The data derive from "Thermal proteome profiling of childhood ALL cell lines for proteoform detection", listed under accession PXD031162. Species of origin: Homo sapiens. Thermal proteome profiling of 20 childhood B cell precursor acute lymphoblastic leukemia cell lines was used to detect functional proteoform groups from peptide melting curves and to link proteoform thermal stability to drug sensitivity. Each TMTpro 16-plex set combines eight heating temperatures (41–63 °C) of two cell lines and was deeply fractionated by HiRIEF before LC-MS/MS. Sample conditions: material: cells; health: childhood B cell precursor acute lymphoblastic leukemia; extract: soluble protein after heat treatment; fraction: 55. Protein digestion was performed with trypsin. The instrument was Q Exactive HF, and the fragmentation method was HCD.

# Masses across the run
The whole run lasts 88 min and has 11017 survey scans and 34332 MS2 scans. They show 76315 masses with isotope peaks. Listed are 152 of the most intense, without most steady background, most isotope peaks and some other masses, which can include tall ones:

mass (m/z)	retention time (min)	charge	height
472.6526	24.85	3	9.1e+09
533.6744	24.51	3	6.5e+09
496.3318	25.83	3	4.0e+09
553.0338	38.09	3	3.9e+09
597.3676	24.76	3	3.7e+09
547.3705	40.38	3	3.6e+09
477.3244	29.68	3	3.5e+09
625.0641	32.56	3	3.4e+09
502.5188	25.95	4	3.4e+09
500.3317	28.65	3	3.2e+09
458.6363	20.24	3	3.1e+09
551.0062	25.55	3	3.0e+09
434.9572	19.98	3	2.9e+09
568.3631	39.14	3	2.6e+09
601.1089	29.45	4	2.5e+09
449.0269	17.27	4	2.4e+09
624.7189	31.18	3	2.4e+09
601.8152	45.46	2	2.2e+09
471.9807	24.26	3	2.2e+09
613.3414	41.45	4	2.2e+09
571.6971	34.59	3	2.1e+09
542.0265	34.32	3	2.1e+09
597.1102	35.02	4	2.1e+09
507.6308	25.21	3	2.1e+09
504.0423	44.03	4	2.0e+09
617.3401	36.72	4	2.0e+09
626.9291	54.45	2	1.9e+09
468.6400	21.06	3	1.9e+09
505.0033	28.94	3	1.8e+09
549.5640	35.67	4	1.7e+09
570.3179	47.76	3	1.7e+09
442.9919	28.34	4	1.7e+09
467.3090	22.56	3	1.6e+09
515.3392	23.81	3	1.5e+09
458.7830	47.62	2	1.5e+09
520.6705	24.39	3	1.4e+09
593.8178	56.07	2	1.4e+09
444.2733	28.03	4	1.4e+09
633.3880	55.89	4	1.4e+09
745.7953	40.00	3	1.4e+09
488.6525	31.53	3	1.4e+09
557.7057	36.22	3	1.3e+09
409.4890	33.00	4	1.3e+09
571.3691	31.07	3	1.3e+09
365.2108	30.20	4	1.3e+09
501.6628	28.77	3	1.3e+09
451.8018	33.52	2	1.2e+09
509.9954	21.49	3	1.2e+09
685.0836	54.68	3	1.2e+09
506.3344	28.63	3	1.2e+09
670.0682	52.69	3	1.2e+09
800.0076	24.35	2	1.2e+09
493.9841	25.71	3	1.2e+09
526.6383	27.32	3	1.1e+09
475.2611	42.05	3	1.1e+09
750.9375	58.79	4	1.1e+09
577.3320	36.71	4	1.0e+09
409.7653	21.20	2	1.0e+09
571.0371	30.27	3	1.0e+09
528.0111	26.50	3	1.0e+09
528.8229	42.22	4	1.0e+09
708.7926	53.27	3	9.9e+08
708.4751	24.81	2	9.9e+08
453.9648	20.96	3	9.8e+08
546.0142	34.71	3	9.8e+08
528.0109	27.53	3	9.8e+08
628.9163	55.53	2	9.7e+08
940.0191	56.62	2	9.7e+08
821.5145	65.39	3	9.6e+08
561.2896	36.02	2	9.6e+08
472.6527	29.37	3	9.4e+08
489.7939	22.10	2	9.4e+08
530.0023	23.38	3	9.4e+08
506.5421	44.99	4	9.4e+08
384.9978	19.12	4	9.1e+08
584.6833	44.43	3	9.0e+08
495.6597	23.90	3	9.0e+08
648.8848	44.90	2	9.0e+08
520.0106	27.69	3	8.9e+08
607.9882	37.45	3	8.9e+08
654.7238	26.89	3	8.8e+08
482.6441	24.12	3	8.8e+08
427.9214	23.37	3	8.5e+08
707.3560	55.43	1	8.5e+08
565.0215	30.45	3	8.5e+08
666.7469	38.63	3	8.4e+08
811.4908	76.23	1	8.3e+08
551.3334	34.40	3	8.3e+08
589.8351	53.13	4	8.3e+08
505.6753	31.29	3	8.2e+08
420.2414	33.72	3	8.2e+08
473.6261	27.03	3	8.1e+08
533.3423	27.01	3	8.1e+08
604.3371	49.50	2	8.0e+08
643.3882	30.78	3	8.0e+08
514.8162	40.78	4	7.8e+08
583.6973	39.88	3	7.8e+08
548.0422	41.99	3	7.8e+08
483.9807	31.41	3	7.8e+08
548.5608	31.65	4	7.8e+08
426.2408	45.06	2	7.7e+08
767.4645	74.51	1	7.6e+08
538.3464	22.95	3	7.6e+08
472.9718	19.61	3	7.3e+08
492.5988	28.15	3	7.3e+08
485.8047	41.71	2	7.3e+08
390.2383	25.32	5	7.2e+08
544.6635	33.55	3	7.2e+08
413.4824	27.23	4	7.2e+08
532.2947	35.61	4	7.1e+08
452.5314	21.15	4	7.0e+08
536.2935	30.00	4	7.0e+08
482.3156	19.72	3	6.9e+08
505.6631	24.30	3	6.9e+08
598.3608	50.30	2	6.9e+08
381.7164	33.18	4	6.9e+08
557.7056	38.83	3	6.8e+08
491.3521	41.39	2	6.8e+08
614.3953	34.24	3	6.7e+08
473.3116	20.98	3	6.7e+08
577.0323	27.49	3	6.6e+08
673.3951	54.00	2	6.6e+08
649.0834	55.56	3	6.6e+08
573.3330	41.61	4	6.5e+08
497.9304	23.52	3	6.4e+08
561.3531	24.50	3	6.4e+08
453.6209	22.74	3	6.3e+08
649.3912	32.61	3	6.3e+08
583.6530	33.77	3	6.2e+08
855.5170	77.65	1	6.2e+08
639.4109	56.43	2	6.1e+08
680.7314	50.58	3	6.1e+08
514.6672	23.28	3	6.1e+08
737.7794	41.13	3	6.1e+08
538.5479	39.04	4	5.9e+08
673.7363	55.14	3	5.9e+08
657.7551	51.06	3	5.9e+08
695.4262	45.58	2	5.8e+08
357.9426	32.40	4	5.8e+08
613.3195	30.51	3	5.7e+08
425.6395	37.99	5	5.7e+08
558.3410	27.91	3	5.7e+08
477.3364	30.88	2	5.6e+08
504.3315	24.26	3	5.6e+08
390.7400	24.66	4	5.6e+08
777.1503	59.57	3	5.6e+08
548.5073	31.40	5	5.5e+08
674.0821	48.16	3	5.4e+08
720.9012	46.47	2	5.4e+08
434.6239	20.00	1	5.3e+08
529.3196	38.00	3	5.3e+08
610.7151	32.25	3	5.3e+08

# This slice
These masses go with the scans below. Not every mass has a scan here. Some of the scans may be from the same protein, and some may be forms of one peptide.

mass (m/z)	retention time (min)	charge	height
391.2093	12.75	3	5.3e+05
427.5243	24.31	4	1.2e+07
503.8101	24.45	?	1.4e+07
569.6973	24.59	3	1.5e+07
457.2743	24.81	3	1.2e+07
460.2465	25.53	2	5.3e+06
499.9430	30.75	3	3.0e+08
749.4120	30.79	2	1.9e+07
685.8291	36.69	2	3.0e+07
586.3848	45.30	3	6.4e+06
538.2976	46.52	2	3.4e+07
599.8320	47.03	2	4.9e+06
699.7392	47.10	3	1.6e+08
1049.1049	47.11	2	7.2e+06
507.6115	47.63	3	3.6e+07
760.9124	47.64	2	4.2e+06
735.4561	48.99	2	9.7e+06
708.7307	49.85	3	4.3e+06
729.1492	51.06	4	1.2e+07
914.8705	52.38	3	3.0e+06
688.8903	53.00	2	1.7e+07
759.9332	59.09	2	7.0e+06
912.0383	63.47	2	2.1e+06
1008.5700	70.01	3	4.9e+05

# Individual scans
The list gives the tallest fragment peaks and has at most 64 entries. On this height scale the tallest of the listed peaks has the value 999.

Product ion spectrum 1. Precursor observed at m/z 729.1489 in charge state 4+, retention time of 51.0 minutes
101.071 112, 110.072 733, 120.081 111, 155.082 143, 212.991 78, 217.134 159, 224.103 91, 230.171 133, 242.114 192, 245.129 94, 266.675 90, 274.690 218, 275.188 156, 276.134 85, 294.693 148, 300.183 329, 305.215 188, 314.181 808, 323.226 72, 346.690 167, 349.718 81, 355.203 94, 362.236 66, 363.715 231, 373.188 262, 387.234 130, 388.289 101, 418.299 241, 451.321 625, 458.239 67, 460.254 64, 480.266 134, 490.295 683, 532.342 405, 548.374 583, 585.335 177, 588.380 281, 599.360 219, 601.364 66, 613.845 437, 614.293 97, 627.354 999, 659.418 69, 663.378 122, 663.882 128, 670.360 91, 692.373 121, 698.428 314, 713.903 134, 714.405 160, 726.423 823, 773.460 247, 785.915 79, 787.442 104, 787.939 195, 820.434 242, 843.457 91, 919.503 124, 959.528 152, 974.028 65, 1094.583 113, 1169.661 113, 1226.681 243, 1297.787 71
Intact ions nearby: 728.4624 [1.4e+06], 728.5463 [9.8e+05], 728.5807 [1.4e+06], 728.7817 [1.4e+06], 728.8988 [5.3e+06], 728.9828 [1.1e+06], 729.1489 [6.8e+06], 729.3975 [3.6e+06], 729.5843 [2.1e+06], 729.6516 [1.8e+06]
Fragment annotation: 451.32: y1 +K(+304.21) | 588.38: y2 +H | 294.69: y2 2+ | 659.42: y3 +A | 773.46: y5 +GG | 387.23: y5 2+ | 959.53: y7 +GE | 480.27: y7 2+ | 1169.66: y9 +PL | 585.34: y9 2+ | 1226.68: y10 +G | 613.85: y10 2+ | 663.38: y11 2+ +V | 713.90: y12 2+ +T | 787.44: y13 2+ +F | 362.24: b1 +(+304.21)-G | 490.30: b2 +Q | 627.35: b3 +H | 314.18: b3 2+ | 726.42: b4 +V | 363.72: b4 2+ | 670.36: b10 2+ | 698.43: y4-H2O | 355.20: b4-NH3 2+ | 599.36: a3 | 155.08: PG internal | 217.13: PF-CO internal | 224.10: PGS-H2O internal | 242.11: PGS internal | 245.13: PF internal | 276.13: FQ internal | 373.19: PFQ internal | 614.29: PGSPFQ internal | 101.07: immonium Q | 110.07: immonium H | 120.08: immonium F | 305.22: intact tag | 663.88: y11 2+ iso1 | 714.41: y12 2+ iso1 | 787.94: y13 2+ iso1
Potential peptides:
1) (+304.21)-GQHVPGSPFQFTVGPLGEGGAHK(+304.21) via the M+1 peak [90%]

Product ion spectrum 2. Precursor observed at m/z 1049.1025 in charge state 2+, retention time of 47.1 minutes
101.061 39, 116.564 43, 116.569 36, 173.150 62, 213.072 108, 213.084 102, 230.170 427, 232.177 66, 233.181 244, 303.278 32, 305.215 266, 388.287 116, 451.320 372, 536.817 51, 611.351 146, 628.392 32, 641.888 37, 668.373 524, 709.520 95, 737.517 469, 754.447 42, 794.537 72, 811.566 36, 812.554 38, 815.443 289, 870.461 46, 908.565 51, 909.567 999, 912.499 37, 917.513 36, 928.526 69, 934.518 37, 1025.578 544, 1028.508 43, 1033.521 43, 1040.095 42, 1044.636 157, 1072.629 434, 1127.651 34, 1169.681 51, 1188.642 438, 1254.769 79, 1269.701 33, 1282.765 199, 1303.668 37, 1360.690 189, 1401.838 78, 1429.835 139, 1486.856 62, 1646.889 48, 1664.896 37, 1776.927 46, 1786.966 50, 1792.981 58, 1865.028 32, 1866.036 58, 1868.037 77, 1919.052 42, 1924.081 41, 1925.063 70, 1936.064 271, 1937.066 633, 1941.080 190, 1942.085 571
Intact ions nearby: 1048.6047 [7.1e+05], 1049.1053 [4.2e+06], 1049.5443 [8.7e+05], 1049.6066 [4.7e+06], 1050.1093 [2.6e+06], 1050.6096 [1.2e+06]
Fragment annotation: 451.32: y1 +K(+304.21) | 611.35: y2 +C(+57.02) | 668.37: y3 +G | 815.44: y4 +F | 928.53: y5 +L | 1025.58: y6 +P | 1188.64: y7 +Y | 1303.67: y8 +D | 1360.69: y9 +G | 737.52: b1 +(+304.21)-K(+304.21) | 794.54: b2 +G | 909.57: b3 +D | 1072.63: b4 +Y | 1169.68: b5 +P | 1282.77: b6 +L | 641.89: b6 2+ | 1429.84: b7 +F | 1486.86: b8 +G | 1646.89: b9 +C(+57.02) | 709.52: a1 | 1044.64: a4 | 1254.77: a6 | 1401.84: a7 | 1040.10: precursor-H2O 2+ | 305.22: intact tag
Potential peptides:
1) (+304.21)-K(+304.21)GDYPLFGC(+57.02)K(+304.21) [99%]

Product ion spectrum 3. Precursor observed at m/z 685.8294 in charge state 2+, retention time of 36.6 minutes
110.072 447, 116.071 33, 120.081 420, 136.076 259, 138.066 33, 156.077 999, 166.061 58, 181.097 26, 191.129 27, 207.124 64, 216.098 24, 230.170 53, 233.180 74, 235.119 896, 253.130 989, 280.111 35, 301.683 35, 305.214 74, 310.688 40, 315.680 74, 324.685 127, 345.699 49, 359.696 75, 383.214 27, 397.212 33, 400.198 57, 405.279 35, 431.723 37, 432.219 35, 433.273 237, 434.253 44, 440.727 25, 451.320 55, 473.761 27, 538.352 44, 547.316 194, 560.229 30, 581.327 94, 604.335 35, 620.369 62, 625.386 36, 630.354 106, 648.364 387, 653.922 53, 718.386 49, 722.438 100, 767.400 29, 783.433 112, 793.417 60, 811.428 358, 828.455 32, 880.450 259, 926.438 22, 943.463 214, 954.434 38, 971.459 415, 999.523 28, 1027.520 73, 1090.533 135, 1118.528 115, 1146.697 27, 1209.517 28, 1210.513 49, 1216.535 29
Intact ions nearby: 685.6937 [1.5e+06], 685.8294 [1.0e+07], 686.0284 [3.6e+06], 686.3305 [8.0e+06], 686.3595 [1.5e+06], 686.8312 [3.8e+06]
Fragment annotation: 156.08: y1 +H | 253.13: y2 +P | 400.20: y3 +F | 560.23: y4 +C(+57.02) | 433.27: b1 +(+304.21)-Q | 547.32: b2 +N | 648.36: b3 +T | 811.43: b4 +Y | 971.46: b5 +C(+57.02) | 1118.53: b6 +F | 138.07: y1-H2O | 235.12: y2-H2O | 630.35: b3-H2O | 793.42: b4-H2O | 954.43: b5-NH3 | 405.28: a1 | 620.37: a3 | 783.43: a4 | 943.46: a5 | 1090.53: a6 | 216.10: NT internal | 110.07: immonium H | 120.08: immonium F | 136.08: immonium Y | 305.21: intact tag
Potential peptides:
1) (+304.21)-QNTYC(+57.02)FPH [99%]

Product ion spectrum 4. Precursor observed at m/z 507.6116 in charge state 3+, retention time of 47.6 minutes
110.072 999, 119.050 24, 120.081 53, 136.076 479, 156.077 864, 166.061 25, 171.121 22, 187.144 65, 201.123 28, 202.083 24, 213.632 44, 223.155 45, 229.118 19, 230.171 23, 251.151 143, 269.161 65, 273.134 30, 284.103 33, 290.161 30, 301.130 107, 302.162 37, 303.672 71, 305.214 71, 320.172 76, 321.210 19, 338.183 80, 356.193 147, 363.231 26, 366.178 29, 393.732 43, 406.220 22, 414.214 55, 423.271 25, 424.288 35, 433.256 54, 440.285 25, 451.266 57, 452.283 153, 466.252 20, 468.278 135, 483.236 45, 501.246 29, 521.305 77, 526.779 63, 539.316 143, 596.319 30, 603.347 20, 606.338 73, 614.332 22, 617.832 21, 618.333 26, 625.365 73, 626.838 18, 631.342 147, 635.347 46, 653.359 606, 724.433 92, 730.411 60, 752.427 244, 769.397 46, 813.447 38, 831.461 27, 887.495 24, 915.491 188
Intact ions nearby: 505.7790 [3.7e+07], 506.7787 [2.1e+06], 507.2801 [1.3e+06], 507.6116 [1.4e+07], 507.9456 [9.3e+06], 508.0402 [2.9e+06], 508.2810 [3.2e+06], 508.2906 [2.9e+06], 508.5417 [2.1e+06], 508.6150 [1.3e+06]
Fragment annotation: 156.08: y1 +H | 269.16: y2 +I | 356.19: y3 +S | 606.34: y5 +HL | 303.67: y5 2+ | 769.40: y6 +Y | 290.16: y7 3+ +V | 452.28: b1 +(+304.21)-F | 539.32: b2 +S | 653.36: b3 +N | 752.43: b4 +V | 915.49: b5 +Y | 526.78: b6 2+ +H | 626.84: b8 2+ +LS | 251.15: y2-H2O | 338.18: y3-H2O | 451.27: y4-H2O | 521.31: b2-H2O | 635.35: b3-H2O | 617.83: b8-H2O 2+ | 424.29: a1 | 625.37: a3 | 724.43: a4 | 887.50: a5 | 201.12: LS internal | 202.08: SN internal | 273.13: YH-CO internal | 301.13: YH internal | 414.21: YHL internal | 501.25: YHLS internal | 110.07: immonium H | 120.08: immonium F | 136.08: immonium Y | 305.21: intact tag | 618.33: b8-H2O 2+ iso1
Potential peptides:
1) (+304.21)-FSNVYHLSIH [99%]

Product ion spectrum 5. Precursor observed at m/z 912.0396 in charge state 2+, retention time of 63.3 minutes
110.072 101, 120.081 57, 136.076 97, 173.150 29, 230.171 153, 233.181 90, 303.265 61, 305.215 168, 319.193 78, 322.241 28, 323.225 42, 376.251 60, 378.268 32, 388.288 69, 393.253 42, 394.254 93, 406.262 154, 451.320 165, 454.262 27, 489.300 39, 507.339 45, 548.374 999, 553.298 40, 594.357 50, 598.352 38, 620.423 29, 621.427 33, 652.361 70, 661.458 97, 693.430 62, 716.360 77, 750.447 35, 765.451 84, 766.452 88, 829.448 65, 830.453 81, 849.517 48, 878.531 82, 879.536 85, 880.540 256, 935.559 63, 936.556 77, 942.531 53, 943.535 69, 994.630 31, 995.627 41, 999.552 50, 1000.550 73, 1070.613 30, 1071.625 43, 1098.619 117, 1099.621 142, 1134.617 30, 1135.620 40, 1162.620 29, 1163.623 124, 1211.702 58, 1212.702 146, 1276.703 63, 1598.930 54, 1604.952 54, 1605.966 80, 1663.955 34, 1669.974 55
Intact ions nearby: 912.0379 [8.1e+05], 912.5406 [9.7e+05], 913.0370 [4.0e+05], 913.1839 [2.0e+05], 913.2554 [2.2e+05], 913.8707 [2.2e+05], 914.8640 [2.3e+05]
Fragment annotation: 451.32: y1 +K(+304.21) | 548.37: y2 +P | 661.46: y3 +I | 994.63: y6 +LGY | 406.26: b1 +(+304.21)-T | 553.30: b2 +M(+15.99) | 716.36: b3 +Y | 829.45: b4 +L | 942.53: b5 +L | 999.55: b6 +G | 1162.62: b7 +Y | 489.30: y6-NH3 2+ | 652.36: b3-CH4SO | 765.45: b4-CH4SO | 878.53: b5-CH4SO | 935.56: b6-CH4SO | 1098.62: b7-CH4SO | 1211.70: b8-CH4SO | 378.27: a1 | 1134.62: a7 | 136.08: immonium Y | 305.22: intact tag | 879.54: b5-CH4SO iso1 | 1099.62: b7-CH4SO iso1 | 1135.62: a7 iso1
Potential peptides:
1) (+304.21)-TM(+15.99)YLLGYIPK(+304.21) [99%]

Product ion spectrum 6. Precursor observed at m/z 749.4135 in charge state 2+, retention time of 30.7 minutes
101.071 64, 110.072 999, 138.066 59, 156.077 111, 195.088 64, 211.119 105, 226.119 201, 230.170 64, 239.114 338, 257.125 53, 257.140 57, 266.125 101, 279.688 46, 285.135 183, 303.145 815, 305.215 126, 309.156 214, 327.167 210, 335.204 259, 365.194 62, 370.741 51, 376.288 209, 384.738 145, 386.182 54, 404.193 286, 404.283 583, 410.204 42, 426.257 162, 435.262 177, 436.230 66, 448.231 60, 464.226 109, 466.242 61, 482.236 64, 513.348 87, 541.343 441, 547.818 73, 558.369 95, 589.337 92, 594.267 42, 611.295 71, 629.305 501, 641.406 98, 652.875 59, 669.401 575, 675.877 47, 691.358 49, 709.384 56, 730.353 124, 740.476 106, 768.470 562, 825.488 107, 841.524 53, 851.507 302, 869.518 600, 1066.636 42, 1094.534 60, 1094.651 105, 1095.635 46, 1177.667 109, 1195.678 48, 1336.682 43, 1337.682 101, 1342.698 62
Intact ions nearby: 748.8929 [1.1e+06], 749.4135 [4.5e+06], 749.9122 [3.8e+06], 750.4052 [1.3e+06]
Fragment annotation: 303.15: y2 +HF | 404.19: y3 +T | 629.31: y5 +PQ | 730.35: y6 +T | 1094.53: y9 +HQV | 404.28: b1 +(+304.21)-V | 541.34: b2 +H | 669.40: b3 +Q | 768.47: b4 +V | 869.52: b5 +T | 435.26: b5 2+ | 547.82: b7 2+ +PQ | 1195.68: b8 +T | 285.14: y2-H2O | 386.18: y3-H2O | 611.30: y5-H2O | 851.51: b5-H2O | 426.26: b5-H2O 2+ | 1177.67: b8-H2O | 589.34: b8-H2O 2+ | 376.29: a1 | 513.35: a2 | 641.41: a3 | 740.48: a4 | 841.52: a5 | 211.12: TH-CO internal | 226.12: PQ internal | 239.11: TH internal | 266.13: HQ internal | 309.16: TPQ-H2O internal | 327.17: TPQ internal | 365.19: HQV internal | 464.23: PQTH internal | 466.24: HQVT internal | 101.07: immonium Q | 110.07: immonium H | 305.22: intact tag
Potential peptides:
1) (+304.21)-VHQVTPQTHF [99%]

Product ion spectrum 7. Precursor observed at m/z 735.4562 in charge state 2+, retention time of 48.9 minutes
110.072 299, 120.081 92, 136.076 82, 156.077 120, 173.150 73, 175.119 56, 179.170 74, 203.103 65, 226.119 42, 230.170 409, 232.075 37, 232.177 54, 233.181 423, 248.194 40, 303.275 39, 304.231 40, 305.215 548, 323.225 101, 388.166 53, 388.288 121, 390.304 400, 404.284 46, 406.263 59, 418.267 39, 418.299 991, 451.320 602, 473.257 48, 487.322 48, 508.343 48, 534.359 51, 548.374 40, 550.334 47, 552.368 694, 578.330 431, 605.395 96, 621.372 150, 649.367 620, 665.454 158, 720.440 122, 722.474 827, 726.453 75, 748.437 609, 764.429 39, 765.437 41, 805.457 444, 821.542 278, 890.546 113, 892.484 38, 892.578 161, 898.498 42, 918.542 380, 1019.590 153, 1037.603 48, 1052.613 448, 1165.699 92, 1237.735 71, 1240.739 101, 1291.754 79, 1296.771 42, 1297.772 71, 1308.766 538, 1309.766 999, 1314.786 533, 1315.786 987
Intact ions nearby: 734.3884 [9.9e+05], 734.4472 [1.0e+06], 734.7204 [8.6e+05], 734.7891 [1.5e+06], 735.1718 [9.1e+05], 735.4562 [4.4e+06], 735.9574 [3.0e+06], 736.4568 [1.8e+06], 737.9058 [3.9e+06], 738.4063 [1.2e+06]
Fragment annotation: 451.32: y1 +K(+304.21) | 552.37: y2 +T | 665.45: y3 +I | 722.47: y4 +G | 821.54: y5 +V | 892.58: y6 +A | 1052.61: y7 +C(+57.02) | 418.30: b1 +(+304.21)-I | 578.33: b2 +C(+57.02) | 649.37: b3 +A | 748.44: b4 +V | 805.46: b5 +G | 918.54: b6 +I | 1019.59: b7 +T | 534.36: y2-H2O | 390.30: a1 | 550.33: a2 | 621.37: a3 | 720.44: a4 | 890.55: a6 | 726.45: precursor-H2O 2+ | 232.08: C(+57.02)A internal | 388.17: C(+57.02)AVG internal | 305.22: intact tag
Potential peptides:
1) (+304.21)-IC(+57.02)AVGITK(+304.21) [99%]

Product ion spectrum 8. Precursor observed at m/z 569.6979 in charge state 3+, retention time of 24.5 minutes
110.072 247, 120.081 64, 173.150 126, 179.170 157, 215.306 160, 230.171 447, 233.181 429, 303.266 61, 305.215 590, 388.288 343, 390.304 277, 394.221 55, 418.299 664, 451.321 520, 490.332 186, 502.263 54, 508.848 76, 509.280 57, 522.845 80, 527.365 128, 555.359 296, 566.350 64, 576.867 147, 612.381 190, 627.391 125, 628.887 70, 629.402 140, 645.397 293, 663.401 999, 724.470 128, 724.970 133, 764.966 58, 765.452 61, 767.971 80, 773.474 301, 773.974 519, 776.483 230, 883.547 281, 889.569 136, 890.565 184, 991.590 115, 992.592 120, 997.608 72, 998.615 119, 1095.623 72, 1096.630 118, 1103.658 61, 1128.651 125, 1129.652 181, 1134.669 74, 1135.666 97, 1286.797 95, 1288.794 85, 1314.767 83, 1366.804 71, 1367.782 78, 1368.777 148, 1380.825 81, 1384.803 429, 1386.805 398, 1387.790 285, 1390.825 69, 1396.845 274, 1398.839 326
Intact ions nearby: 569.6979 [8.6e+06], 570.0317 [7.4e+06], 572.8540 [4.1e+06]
Fragment annotation: 451.32: y1 +K(+304.21) | 566.35: y2 +D | 663.40: y3 +P | 576.87: y5 2+ +GK(+304.21) | 645.40: y6 2+ +H | 418.30: b1 +(+304.21)-L | 555.36: b2 +H | 612.38: b3 +G | 522.85: b4 2+ +K(+304.21) | 628.89: b6 2+ +PD | 390.30: a1 | 527.37: a2 | 627.39: HGK(+304.21) internal | 110.07: immonium H | 305.22: intact tag
Potential peptides:
1) (+304.21)-LHGK(+304.21)PDK(+304.21) [99%]

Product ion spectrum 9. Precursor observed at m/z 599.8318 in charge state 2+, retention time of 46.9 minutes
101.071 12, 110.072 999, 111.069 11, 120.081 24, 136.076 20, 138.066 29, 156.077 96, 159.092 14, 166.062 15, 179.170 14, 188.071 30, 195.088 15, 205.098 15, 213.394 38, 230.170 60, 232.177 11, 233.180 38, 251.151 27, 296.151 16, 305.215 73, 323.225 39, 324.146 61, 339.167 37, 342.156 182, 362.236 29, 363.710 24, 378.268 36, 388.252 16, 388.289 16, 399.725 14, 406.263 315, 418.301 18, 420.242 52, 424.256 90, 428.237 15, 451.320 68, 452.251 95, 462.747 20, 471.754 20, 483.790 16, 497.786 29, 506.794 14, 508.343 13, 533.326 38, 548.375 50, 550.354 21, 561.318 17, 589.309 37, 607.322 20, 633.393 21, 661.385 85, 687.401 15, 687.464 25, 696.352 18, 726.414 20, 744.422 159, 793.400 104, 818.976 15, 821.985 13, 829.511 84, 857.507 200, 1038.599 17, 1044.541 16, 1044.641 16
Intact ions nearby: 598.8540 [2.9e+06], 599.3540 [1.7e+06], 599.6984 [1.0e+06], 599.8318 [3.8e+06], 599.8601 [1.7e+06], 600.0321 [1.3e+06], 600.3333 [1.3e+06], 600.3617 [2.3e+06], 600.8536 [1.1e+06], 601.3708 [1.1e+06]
Fragment annotation: 205.10: y1 +W | 342.16: y2 +H | 696.35: y6 | 793.40: y7 +P | 406.26: b1 +(+304.21)-T | 687.40: b4 +PPS | 744.42: b5 +G | 857.51: b6 +L | 497.79: b7 2+ +H | 324.15: y2-H2O | 726.41: b5-H2O | 378.27: a1 | 829.51: a6 | 251.15: LH internal | 339.17: PPSG internal | 452.25: PPSGL internal | 589.31: PPSGLH internal | 110.07: immonium H | 159.09: immonium W | 305.22: intact tag
Potential peptides:
1) (+304.21)-TPPSGLHW [98%]

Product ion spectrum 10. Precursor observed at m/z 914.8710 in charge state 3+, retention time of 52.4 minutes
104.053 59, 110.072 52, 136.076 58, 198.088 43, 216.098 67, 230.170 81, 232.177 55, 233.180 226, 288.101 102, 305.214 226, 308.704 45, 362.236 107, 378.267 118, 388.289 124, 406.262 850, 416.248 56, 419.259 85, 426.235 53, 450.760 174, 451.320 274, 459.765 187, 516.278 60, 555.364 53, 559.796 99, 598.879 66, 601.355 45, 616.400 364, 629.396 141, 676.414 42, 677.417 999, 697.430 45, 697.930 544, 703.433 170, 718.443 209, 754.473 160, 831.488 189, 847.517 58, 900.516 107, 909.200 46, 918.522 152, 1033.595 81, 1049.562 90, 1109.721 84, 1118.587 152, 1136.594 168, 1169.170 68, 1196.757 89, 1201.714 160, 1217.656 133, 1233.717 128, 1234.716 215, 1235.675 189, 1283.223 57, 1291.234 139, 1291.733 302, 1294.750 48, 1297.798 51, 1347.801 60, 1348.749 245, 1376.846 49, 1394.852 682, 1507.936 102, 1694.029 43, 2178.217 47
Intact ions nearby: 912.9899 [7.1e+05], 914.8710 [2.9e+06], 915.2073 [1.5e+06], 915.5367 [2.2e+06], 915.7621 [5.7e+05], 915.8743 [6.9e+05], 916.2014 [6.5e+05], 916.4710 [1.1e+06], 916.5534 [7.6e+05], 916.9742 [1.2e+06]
Fragment annotation: 451.32: y1 +K(+304.21) | 677.42: y3 +PE | 1109.72: y4 +K(+304.21) | 555.36: y4 2+ | 1196.76: y5 +S | 598.88: y5 2+ | 1297.80: y6 +T | 1394.85: y7 +P | 697.93: y7 2+ | 1507.94: y8 +L | 754.47: y8 2+ | 1694.03: y10 +SV | 847.52: y10 2+ | 1169.17: y16 2+ | 406.26: b1 +(+304.21)-T | 616.40: b3 +PL | 703.43: b4 +S | 831.49: b5 +Q | 918.52: b6 +S | 1049.56: b7 +M | 1136.59: b8 +S | 1235.68: b9 +V | 1348.75: b10 +L | 1033.60: b14 2+ | 1376.85: y7-H2O | 900.52: b6-H2O | 1118.59: b8-H2O | 1217.66: b9-H2O | 378.27: a1 | 909.20: precursor-NH3 3+ | 198.09: SQ-H2O internal | 216.10: SQ internal | 426.24: PLSQ internal | 718.44: PTSK(+304.21) internal | 104.05: immonium M | 305.21: intact tag
Potential peptides:
1) (+304.21)-TPLSQSMSVLPTSK(+304.21)PEK(+304.21) [99%]

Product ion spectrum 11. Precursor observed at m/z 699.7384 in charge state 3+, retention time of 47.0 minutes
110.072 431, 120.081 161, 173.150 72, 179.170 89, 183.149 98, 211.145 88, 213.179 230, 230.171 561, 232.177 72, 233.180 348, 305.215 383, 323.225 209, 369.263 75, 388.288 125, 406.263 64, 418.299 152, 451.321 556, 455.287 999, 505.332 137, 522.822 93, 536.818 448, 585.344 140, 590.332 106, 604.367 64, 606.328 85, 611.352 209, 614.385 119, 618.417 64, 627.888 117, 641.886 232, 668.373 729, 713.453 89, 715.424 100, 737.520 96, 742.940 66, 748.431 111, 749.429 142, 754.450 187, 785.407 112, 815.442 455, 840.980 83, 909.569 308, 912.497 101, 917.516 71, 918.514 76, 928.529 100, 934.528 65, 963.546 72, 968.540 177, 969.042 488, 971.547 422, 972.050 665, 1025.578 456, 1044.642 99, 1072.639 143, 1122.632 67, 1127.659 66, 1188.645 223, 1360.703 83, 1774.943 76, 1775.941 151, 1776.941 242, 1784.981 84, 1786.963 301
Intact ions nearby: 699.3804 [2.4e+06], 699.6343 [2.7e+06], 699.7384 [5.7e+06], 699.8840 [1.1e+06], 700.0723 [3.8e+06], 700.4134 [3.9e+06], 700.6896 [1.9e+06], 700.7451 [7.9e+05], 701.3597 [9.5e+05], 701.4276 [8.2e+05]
The same neutral mass as scan 2, in a different charge state and at about the same time. Shared peaks include that scan's y1, y2, y3, y4, y5, y6, y7 and y9.
Fragment annotation: 451.32: y1 +K(+304.21) | 611.35: y2 +C(+57.02) | 668.37: y3 +G | 815.44: y4 +F | 928.53: y5 +L | 1025.58: y6 +P | 1188.65: y7 +Y | 1360.70: y9 +GD | 737.52: b1 +(+304.21)-K(+304.21) | 369.26: b1 2+ | 909.57: b3 +GD | 455.29: b3 2+ | 1072.64: b4 +Y | 536.82: b4 2+ | 585.34: b5 2+ +P | 641.89: b6 2+ +L | 715.42: b7 2+ +F | 1044.64: a4 | 183.15: PL-CO internal | 211.15: PL internal | 120.08: immonium F | 305.22: intact tag
Potential peptides:
1) (+304.21)-K(+304.21)GDYPLFGC(+57.02)K(+304.21) [99%]

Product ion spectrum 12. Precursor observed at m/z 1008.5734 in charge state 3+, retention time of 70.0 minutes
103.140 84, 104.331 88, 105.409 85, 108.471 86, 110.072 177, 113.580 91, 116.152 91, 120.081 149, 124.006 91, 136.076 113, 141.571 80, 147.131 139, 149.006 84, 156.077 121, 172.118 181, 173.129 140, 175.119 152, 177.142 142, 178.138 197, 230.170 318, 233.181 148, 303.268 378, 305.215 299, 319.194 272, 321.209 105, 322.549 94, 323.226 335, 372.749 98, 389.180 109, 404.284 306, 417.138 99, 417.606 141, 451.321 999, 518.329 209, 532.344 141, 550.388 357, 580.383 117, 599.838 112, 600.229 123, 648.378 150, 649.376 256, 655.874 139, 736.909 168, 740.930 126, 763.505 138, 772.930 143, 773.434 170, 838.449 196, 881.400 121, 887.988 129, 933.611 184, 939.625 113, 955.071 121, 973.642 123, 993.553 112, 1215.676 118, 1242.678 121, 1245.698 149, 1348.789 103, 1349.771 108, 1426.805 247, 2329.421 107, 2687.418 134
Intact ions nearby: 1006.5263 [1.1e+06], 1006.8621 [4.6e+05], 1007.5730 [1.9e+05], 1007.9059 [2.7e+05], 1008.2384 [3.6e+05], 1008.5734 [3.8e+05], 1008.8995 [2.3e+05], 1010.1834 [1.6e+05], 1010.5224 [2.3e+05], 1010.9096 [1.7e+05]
Fragment annotation: no ion series assigned
Potential peptides: not identified

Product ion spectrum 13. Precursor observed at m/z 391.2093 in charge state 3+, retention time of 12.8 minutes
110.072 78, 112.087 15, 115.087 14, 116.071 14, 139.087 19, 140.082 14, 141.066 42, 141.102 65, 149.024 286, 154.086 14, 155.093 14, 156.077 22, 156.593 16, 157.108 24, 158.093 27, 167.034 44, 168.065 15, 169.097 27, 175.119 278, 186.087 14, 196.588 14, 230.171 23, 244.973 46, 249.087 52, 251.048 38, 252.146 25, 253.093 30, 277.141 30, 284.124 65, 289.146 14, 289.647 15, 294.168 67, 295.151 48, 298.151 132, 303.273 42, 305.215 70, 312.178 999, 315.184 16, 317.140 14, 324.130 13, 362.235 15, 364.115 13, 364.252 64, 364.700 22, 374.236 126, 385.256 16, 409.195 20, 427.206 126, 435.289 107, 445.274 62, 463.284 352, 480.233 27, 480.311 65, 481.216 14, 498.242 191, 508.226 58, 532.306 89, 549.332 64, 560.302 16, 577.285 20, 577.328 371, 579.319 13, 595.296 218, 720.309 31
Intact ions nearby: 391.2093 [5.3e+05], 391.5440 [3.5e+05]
Fragment annotation: 175.12: y1 +R | 312.18: y2 +H | 156.59: y2 2+ | 427.21: y3 +D | 498.24: y4 +A | 595.30: y5 +P | 298.15: y5 2+ | 463.28: b2 +(+304.21)-SA | 577.33: b3 +N | 157.11: y1-H2O | 158.09: y1-NH3 | 294.17: y2-H2O | 295.15: y2-NH3 | 409.20: y3-H2O | 480.23: y4-H2O | 481.22: y4-NH3 | 577.29: y5-H2O | 289.15: y5-H2O 2+ | 445.27: b2-H2O | 560.30: b3-NH3 | 364.25: a1 | 435.29: a2 | 549.33: a3 | 141.10: PA-CO internal | 169.10: PA internal | 186.09: AN internal | 253.09: DH internal | 284.12: PAD internal | 324.13: ADH internal | 110.07: immonium H | 112.09: immonium R-NH3 | 305.22: intact tag
Potential peptides:
1) (+304.21)-SANPADHR [99%]

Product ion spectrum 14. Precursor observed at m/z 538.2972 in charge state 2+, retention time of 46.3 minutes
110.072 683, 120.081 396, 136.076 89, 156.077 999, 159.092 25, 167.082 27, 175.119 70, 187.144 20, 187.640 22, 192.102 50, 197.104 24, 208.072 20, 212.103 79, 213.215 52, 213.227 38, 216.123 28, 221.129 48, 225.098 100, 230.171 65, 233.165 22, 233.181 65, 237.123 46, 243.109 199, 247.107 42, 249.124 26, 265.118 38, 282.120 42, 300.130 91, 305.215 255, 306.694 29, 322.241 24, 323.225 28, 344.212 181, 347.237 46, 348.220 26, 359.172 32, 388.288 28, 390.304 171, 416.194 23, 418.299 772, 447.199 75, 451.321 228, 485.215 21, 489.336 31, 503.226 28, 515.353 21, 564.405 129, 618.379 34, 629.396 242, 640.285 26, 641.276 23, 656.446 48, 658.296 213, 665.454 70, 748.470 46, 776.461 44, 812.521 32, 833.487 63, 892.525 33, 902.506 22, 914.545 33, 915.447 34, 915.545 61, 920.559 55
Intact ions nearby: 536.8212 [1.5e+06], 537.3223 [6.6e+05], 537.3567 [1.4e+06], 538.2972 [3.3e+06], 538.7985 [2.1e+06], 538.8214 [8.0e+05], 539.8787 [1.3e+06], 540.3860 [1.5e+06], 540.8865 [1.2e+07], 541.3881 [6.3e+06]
Fragment annotation: 156.08: y1 +H | 243.11: y2 +S | 300.13: y3 +G | 447.20: y4 +F | 658.30: y6 +PN | 418.30: b1 +(+304.21)-L | 515.35: b2 +P | 629.40: b3 +N | 776.46: b4 +F | 833.49: b5 +G | 225.10: y2-H2O | 282.12: y3-H2O | 640.29: y6-H2O | 902.51: b6-H2O | 390.30: a1 | 748.47: a4 | 212.10: PN internal | 359.17: PNF internal | 416.19: PNFG internal | 503.23: PNFGS internal | 110.07: immonium H | 120.08: immonium F | 305.22: intact tag
Potential peptides:
1) (+304.21)-LPNFGSH [99%]

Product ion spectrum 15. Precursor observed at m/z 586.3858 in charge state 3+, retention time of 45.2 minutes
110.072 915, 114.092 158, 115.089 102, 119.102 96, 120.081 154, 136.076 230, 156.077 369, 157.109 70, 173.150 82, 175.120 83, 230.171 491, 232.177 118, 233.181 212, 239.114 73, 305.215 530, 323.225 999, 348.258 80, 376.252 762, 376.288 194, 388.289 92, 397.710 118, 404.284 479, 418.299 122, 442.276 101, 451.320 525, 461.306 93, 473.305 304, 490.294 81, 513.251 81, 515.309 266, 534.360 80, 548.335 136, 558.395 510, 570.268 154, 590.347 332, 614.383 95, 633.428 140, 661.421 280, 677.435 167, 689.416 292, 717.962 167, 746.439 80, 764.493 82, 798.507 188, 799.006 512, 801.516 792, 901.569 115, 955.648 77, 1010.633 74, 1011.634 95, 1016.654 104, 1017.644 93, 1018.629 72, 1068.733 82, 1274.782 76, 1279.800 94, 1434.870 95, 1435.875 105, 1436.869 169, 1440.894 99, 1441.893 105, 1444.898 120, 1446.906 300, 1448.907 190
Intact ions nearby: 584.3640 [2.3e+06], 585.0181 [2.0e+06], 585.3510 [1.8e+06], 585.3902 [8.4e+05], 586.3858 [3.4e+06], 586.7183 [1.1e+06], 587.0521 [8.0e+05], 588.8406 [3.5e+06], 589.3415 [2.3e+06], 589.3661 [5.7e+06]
Fragment annotation: no ion series assigned
Potential peptides: none found

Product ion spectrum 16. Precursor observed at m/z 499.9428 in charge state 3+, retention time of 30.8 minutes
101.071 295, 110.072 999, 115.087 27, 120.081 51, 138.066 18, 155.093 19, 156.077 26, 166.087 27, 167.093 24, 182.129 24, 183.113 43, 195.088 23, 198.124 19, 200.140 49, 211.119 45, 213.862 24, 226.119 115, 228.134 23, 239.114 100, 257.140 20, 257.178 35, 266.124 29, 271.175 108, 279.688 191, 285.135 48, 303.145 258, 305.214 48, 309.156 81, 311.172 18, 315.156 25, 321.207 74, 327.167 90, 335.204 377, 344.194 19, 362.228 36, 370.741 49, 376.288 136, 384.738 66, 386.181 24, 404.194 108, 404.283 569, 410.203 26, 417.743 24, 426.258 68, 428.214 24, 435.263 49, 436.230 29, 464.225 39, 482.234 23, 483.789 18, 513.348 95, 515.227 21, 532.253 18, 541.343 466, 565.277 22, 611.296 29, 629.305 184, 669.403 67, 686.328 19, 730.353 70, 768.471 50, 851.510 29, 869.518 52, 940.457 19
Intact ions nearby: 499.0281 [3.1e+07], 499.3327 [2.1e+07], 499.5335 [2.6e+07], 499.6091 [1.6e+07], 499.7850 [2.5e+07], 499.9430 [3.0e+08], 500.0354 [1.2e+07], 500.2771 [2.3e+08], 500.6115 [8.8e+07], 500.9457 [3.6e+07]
The same neutral mass as scan 6, in a different charge state and at about the same time. Shared peaks include scan 6's b3, b4, b5, b5 2+, y2, y3, y5 and y6.
Fragment annotation: 166.09: y1 +F | 303.15: y2 +H | 404.19: y3 +T | 532.25: y4 +Q | 629.31: y5 +P | 315.16: y5 2+ | 730.35: y6 +T | 404.28: b1 +(+304.21)-V | 541.34: b2 +H | 271.18: b2 2+ | 669.40: b3 +Q | 335.20: b3 2+ | 768.47: b4 +V | 384.74: b4 2+ | 869.52: b5 +T | 435.26: b5 2+ | 483.79: b6 2+ +P | 285.14: y2-H2O | 386.18: y3-H2O | 515.23: y4-NH3 | 611.30: y5-H2O | 940.46: y8-NH3 | 851.51: b5-H2O | 426.26: b5-H2O 2+ | 376.29: a1 | 513.35: a2 | 198.12: PQ-CO internal | 200.14: QV-CO internal | 211.12: TH-CO internal | 226.12: PQ internal | 228.13: QV internal | 239.11: TH internal | 266.12: HQ internal | 309.16: TPQ-H2O internal | 327.17: TPQ internal | 428.21: TPQT internal | 464.23: PQTH internal | 101.07: immonium Q | 110.07: immonium H | 120.08: immonium F | 305.21: intact tag
Potential peptides:
1) (+304.21)-VHQVTPQTHF [99%]

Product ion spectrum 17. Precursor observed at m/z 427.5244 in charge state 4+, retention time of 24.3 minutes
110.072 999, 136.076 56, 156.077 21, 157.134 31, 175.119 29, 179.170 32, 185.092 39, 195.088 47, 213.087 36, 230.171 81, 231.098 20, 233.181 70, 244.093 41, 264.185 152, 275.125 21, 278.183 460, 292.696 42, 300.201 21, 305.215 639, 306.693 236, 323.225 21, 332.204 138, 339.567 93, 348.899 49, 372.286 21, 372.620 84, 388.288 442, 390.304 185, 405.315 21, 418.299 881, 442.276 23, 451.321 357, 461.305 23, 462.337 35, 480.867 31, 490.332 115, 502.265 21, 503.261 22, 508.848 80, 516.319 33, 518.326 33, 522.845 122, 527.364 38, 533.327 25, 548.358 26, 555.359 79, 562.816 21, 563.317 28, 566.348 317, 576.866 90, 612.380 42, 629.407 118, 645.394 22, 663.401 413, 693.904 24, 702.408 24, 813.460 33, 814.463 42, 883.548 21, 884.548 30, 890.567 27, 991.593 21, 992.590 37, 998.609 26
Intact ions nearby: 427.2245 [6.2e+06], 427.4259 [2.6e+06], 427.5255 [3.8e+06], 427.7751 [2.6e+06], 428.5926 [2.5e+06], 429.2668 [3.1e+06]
The same neutral mass as scan 8, in a different charge state and at about the same time. Shared peaks include that scan's b2, b3, b4 2+, y1, y2, y3, y5 2+ and y6 2+.
Fragment annotation: 451.32: y1 +K(+304.21) | 566.35: y2 +D | 663.40: y3 +P | 332.20: y3 2+ | 548.36: y4 2+ +K(+304.21) | 576.87: y5 2+ +G | 645.39: y6 2+ +H | 418.30: b1 +(+304.21)-L | 555.36: b2 +H | 278.18: b2 2+ | 612.38: b3 +G | 306.69: b3 2+ | 522.85: b4 2+ +K(+304.21) | 348.90: b4 3+ | 390.30: a1 | 527.36: a2 | 185.09: PD-CO internal | 195.09: HG internal | 213.09: PD internal | 462.34: GK(+304.21)-CO internal | 490.33: GK(+304.21) internal | 702.41: GK(+304.21)PD internal | 110.07: immonium H | 305.22: intact tag
Potential peptides:
1) (+304.21)-LHGK(+304.21)PDK(+304.21) [99%]

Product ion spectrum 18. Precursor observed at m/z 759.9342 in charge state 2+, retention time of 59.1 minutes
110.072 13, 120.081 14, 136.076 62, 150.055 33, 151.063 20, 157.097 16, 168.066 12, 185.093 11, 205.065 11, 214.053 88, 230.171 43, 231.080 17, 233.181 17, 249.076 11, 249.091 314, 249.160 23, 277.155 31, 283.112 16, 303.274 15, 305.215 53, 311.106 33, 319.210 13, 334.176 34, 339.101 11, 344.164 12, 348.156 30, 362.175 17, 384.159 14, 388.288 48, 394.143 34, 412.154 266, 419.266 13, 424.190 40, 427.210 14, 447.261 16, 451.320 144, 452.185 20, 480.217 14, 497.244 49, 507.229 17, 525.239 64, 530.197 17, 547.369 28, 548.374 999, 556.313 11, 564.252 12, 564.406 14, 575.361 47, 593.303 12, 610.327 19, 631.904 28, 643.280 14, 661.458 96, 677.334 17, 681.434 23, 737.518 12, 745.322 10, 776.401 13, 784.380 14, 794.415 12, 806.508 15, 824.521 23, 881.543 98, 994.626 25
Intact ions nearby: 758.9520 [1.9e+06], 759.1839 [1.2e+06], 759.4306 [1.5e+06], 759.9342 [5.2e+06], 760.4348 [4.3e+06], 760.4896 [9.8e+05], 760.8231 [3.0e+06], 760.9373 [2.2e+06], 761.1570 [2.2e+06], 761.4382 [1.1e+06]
Relative to scan 5, the neutral mass is about 304.21 Da lighter. The peaks in common include scan 5's y1, y2, y3 and y6. Moved by the same mass: scan 5's b2 to 249.09, b3 to 412.15, b4 to 525.24.
Fragment annotation: 451.32: y1 +K(+304.21) | 548.37: y2 +P | 661.46: y3 +I | 824.52: y4 +Y | 881.54: y5 +G | 994.63: y6 +L | 249.09: b2 +TM(+15.99) | 412.15: b3 +Y | 525.24: b4 +L | 806.51: y4-H2O | 185.09: b2-CH4SO | 231.08: b2-H2O | 348.16: b3-CH4SO | 394.14: b3-H2O | 507.23: b4-H2O | 677.33: b6-H2O | 794.42: b7-CH4SO | 384.16: a3 | 497.24: a4 | 249.16: YL-CO internal | 277.16: YL internal | 283.11: M(+15.99)Y-CO internal | 311.11: M(+15.99)Y internal | 334.18: LGY internal | 424.19: M(+15.99)YL internal | 447.26: YLLG internal | 136.08: immonium Y | 305.22: intact tag
Potential peptides:
1) TM(+15.99)YLLGYIPK(+304.21) [99%]

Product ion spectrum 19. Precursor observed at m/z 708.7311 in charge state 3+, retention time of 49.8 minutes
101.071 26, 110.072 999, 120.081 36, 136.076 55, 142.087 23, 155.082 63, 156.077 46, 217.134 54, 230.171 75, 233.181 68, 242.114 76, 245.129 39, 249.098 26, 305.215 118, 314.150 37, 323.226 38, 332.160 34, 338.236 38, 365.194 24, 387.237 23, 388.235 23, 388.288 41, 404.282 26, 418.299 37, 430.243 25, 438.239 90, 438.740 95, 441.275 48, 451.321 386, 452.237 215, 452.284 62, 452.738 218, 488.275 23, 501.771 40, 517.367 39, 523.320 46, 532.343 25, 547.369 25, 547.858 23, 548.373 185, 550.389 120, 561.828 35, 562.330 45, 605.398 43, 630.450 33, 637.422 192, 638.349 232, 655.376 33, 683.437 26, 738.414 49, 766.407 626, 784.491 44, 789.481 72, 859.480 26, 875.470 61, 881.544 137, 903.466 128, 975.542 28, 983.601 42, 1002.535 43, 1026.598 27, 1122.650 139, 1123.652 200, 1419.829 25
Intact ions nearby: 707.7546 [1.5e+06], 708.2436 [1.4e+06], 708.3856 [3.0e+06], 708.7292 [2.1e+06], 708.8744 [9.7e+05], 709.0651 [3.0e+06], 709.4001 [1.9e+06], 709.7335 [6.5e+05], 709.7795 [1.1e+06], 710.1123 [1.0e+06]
Fragment annotation: 451.32: y1 +K(+304.21) | 550.39: y2 +V | 637.42: y3 +S | 784.49: y4 +F | 881.54: y5 +P | 441.28: y5 2+ | 1122.65: y8 +PGS | 561.83: y8 2+ | 452.28: b1 +(+304.21)-F | 523.32: b2 +A | 638.35: b3 +D | 766.41: b4 +Q | 903.47: b5 +H | 452.24: b5 2+ | 1002.54: b6 +V | 501.77: b6 2+ | 738.41: a4 | 875.47: a5 | 155.08: PG internal | 217.13: PF-CO internal | 242.11: PGS internal | 245.13: PF internal | 314.15: SPF-H2O internal | 332.16: SPF internal | 365.19: QHV internal | 101.07: immonium Q | 110.07: immonium H | 120.08: immonium F | 305.22: intact tag | 452.74: b5 2+ iso1 | 562.33: y8 2+ iso1
Potential peptides:
1) (+304.21)-FADQHVPGSPFSVK(+304.21) [99%]

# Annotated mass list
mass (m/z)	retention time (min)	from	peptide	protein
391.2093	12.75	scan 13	(+304.21)-SANPADHR	PITHD1
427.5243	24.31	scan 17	(+304.21)-LHGK(+304.21)PDK(+304.21)	GAPVD1
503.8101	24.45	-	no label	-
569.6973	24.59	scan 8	(+304.21)-LHGK(+304.21)PDK(+304.21)	GAPVD1
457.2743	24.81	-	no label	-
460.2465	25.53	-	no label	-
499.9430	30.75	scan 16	(+304.21)-VHQVTPQTHF	PITHD1
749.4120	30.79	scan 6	(+304.21)-VHQVTPQTHF	PITHD1
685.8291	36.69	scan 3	(+304.21)-QNTYC(+57.02)FPH	GAPVD1
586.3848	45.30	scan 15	no label	-
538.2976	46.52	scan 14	(+304.21)-LPNFGSH	GAPVD1
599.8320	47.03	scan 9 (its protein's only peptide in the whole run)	(+304.21)-TPPSGLHW	POLDIP2 (rests on one peptide)
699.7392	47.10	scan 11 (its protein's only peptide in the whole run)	(+304.21)-K(+304.21)GDYPLFGC(+57.02)K(+304.21)	RNMT (rests on one peptide)
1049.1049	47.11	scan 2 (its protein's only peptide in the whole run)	(+304.21)-K(+304.21)GDYPLFGC(+57.02)K(+304.21)	RNMT (rests on one peptide)
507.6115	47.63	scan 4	(+304.21)-FSNVYHLSIH	PITHD1
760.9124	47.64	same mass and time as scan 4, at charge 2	(+304.21)-FSNVYHLSIH	PITHD1
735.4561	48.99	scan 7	(+304.21)-IC(+57.02)AVGITK(+304.21)	CSE1L
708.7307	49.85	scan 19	(+304.21)-FADQHVPGSPFSVK(+304.21)	FLNA
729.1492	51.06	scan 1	(+304.21)-GQHVPGSPFQFTVGPLGEGGAHK(+304.21) via the M+1 peak	FLNA (or a close relative)
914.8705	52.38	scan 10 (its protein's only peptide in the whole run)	(+304.21)-TPLSQSMSVLPTSK(+304.21)PEK(+304.21)	RAB11FIP1 (rests on one peptide)
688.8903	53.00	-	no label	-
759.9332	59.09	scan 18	TM(+15.99)YLLGYIPK(+304.21)	COPB2
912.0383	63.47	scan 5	(+304.21)-TM(+15.99)YLLGYIPK(+304.21)	COPB2
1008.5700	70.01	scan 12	no label	-

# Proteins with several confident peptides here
- Scans 1 and 19: 2 peptides of Filamin-A (FLNA, P21333). These scans cover residues 2120-2133 and 2218-2240 of its 2647 residues. 1 of the peptides could also come from a close relative.
- Scans 3, 8, 14 and 17: 3 peptides of GTPase-activating protein and VPS9 domain-containing protein 1 (GAPVD1, Q14C86). These scans cover residues 271-278, 555-561 and 871-877 of its 1478 residues.
- Scans 4, 6, 13 and 16: 3 peptides of PITH domain-containing protein 1 (PITHD1, Q9GZP4). These scans cover residues 146-155 and 192-209 of its 211 residues.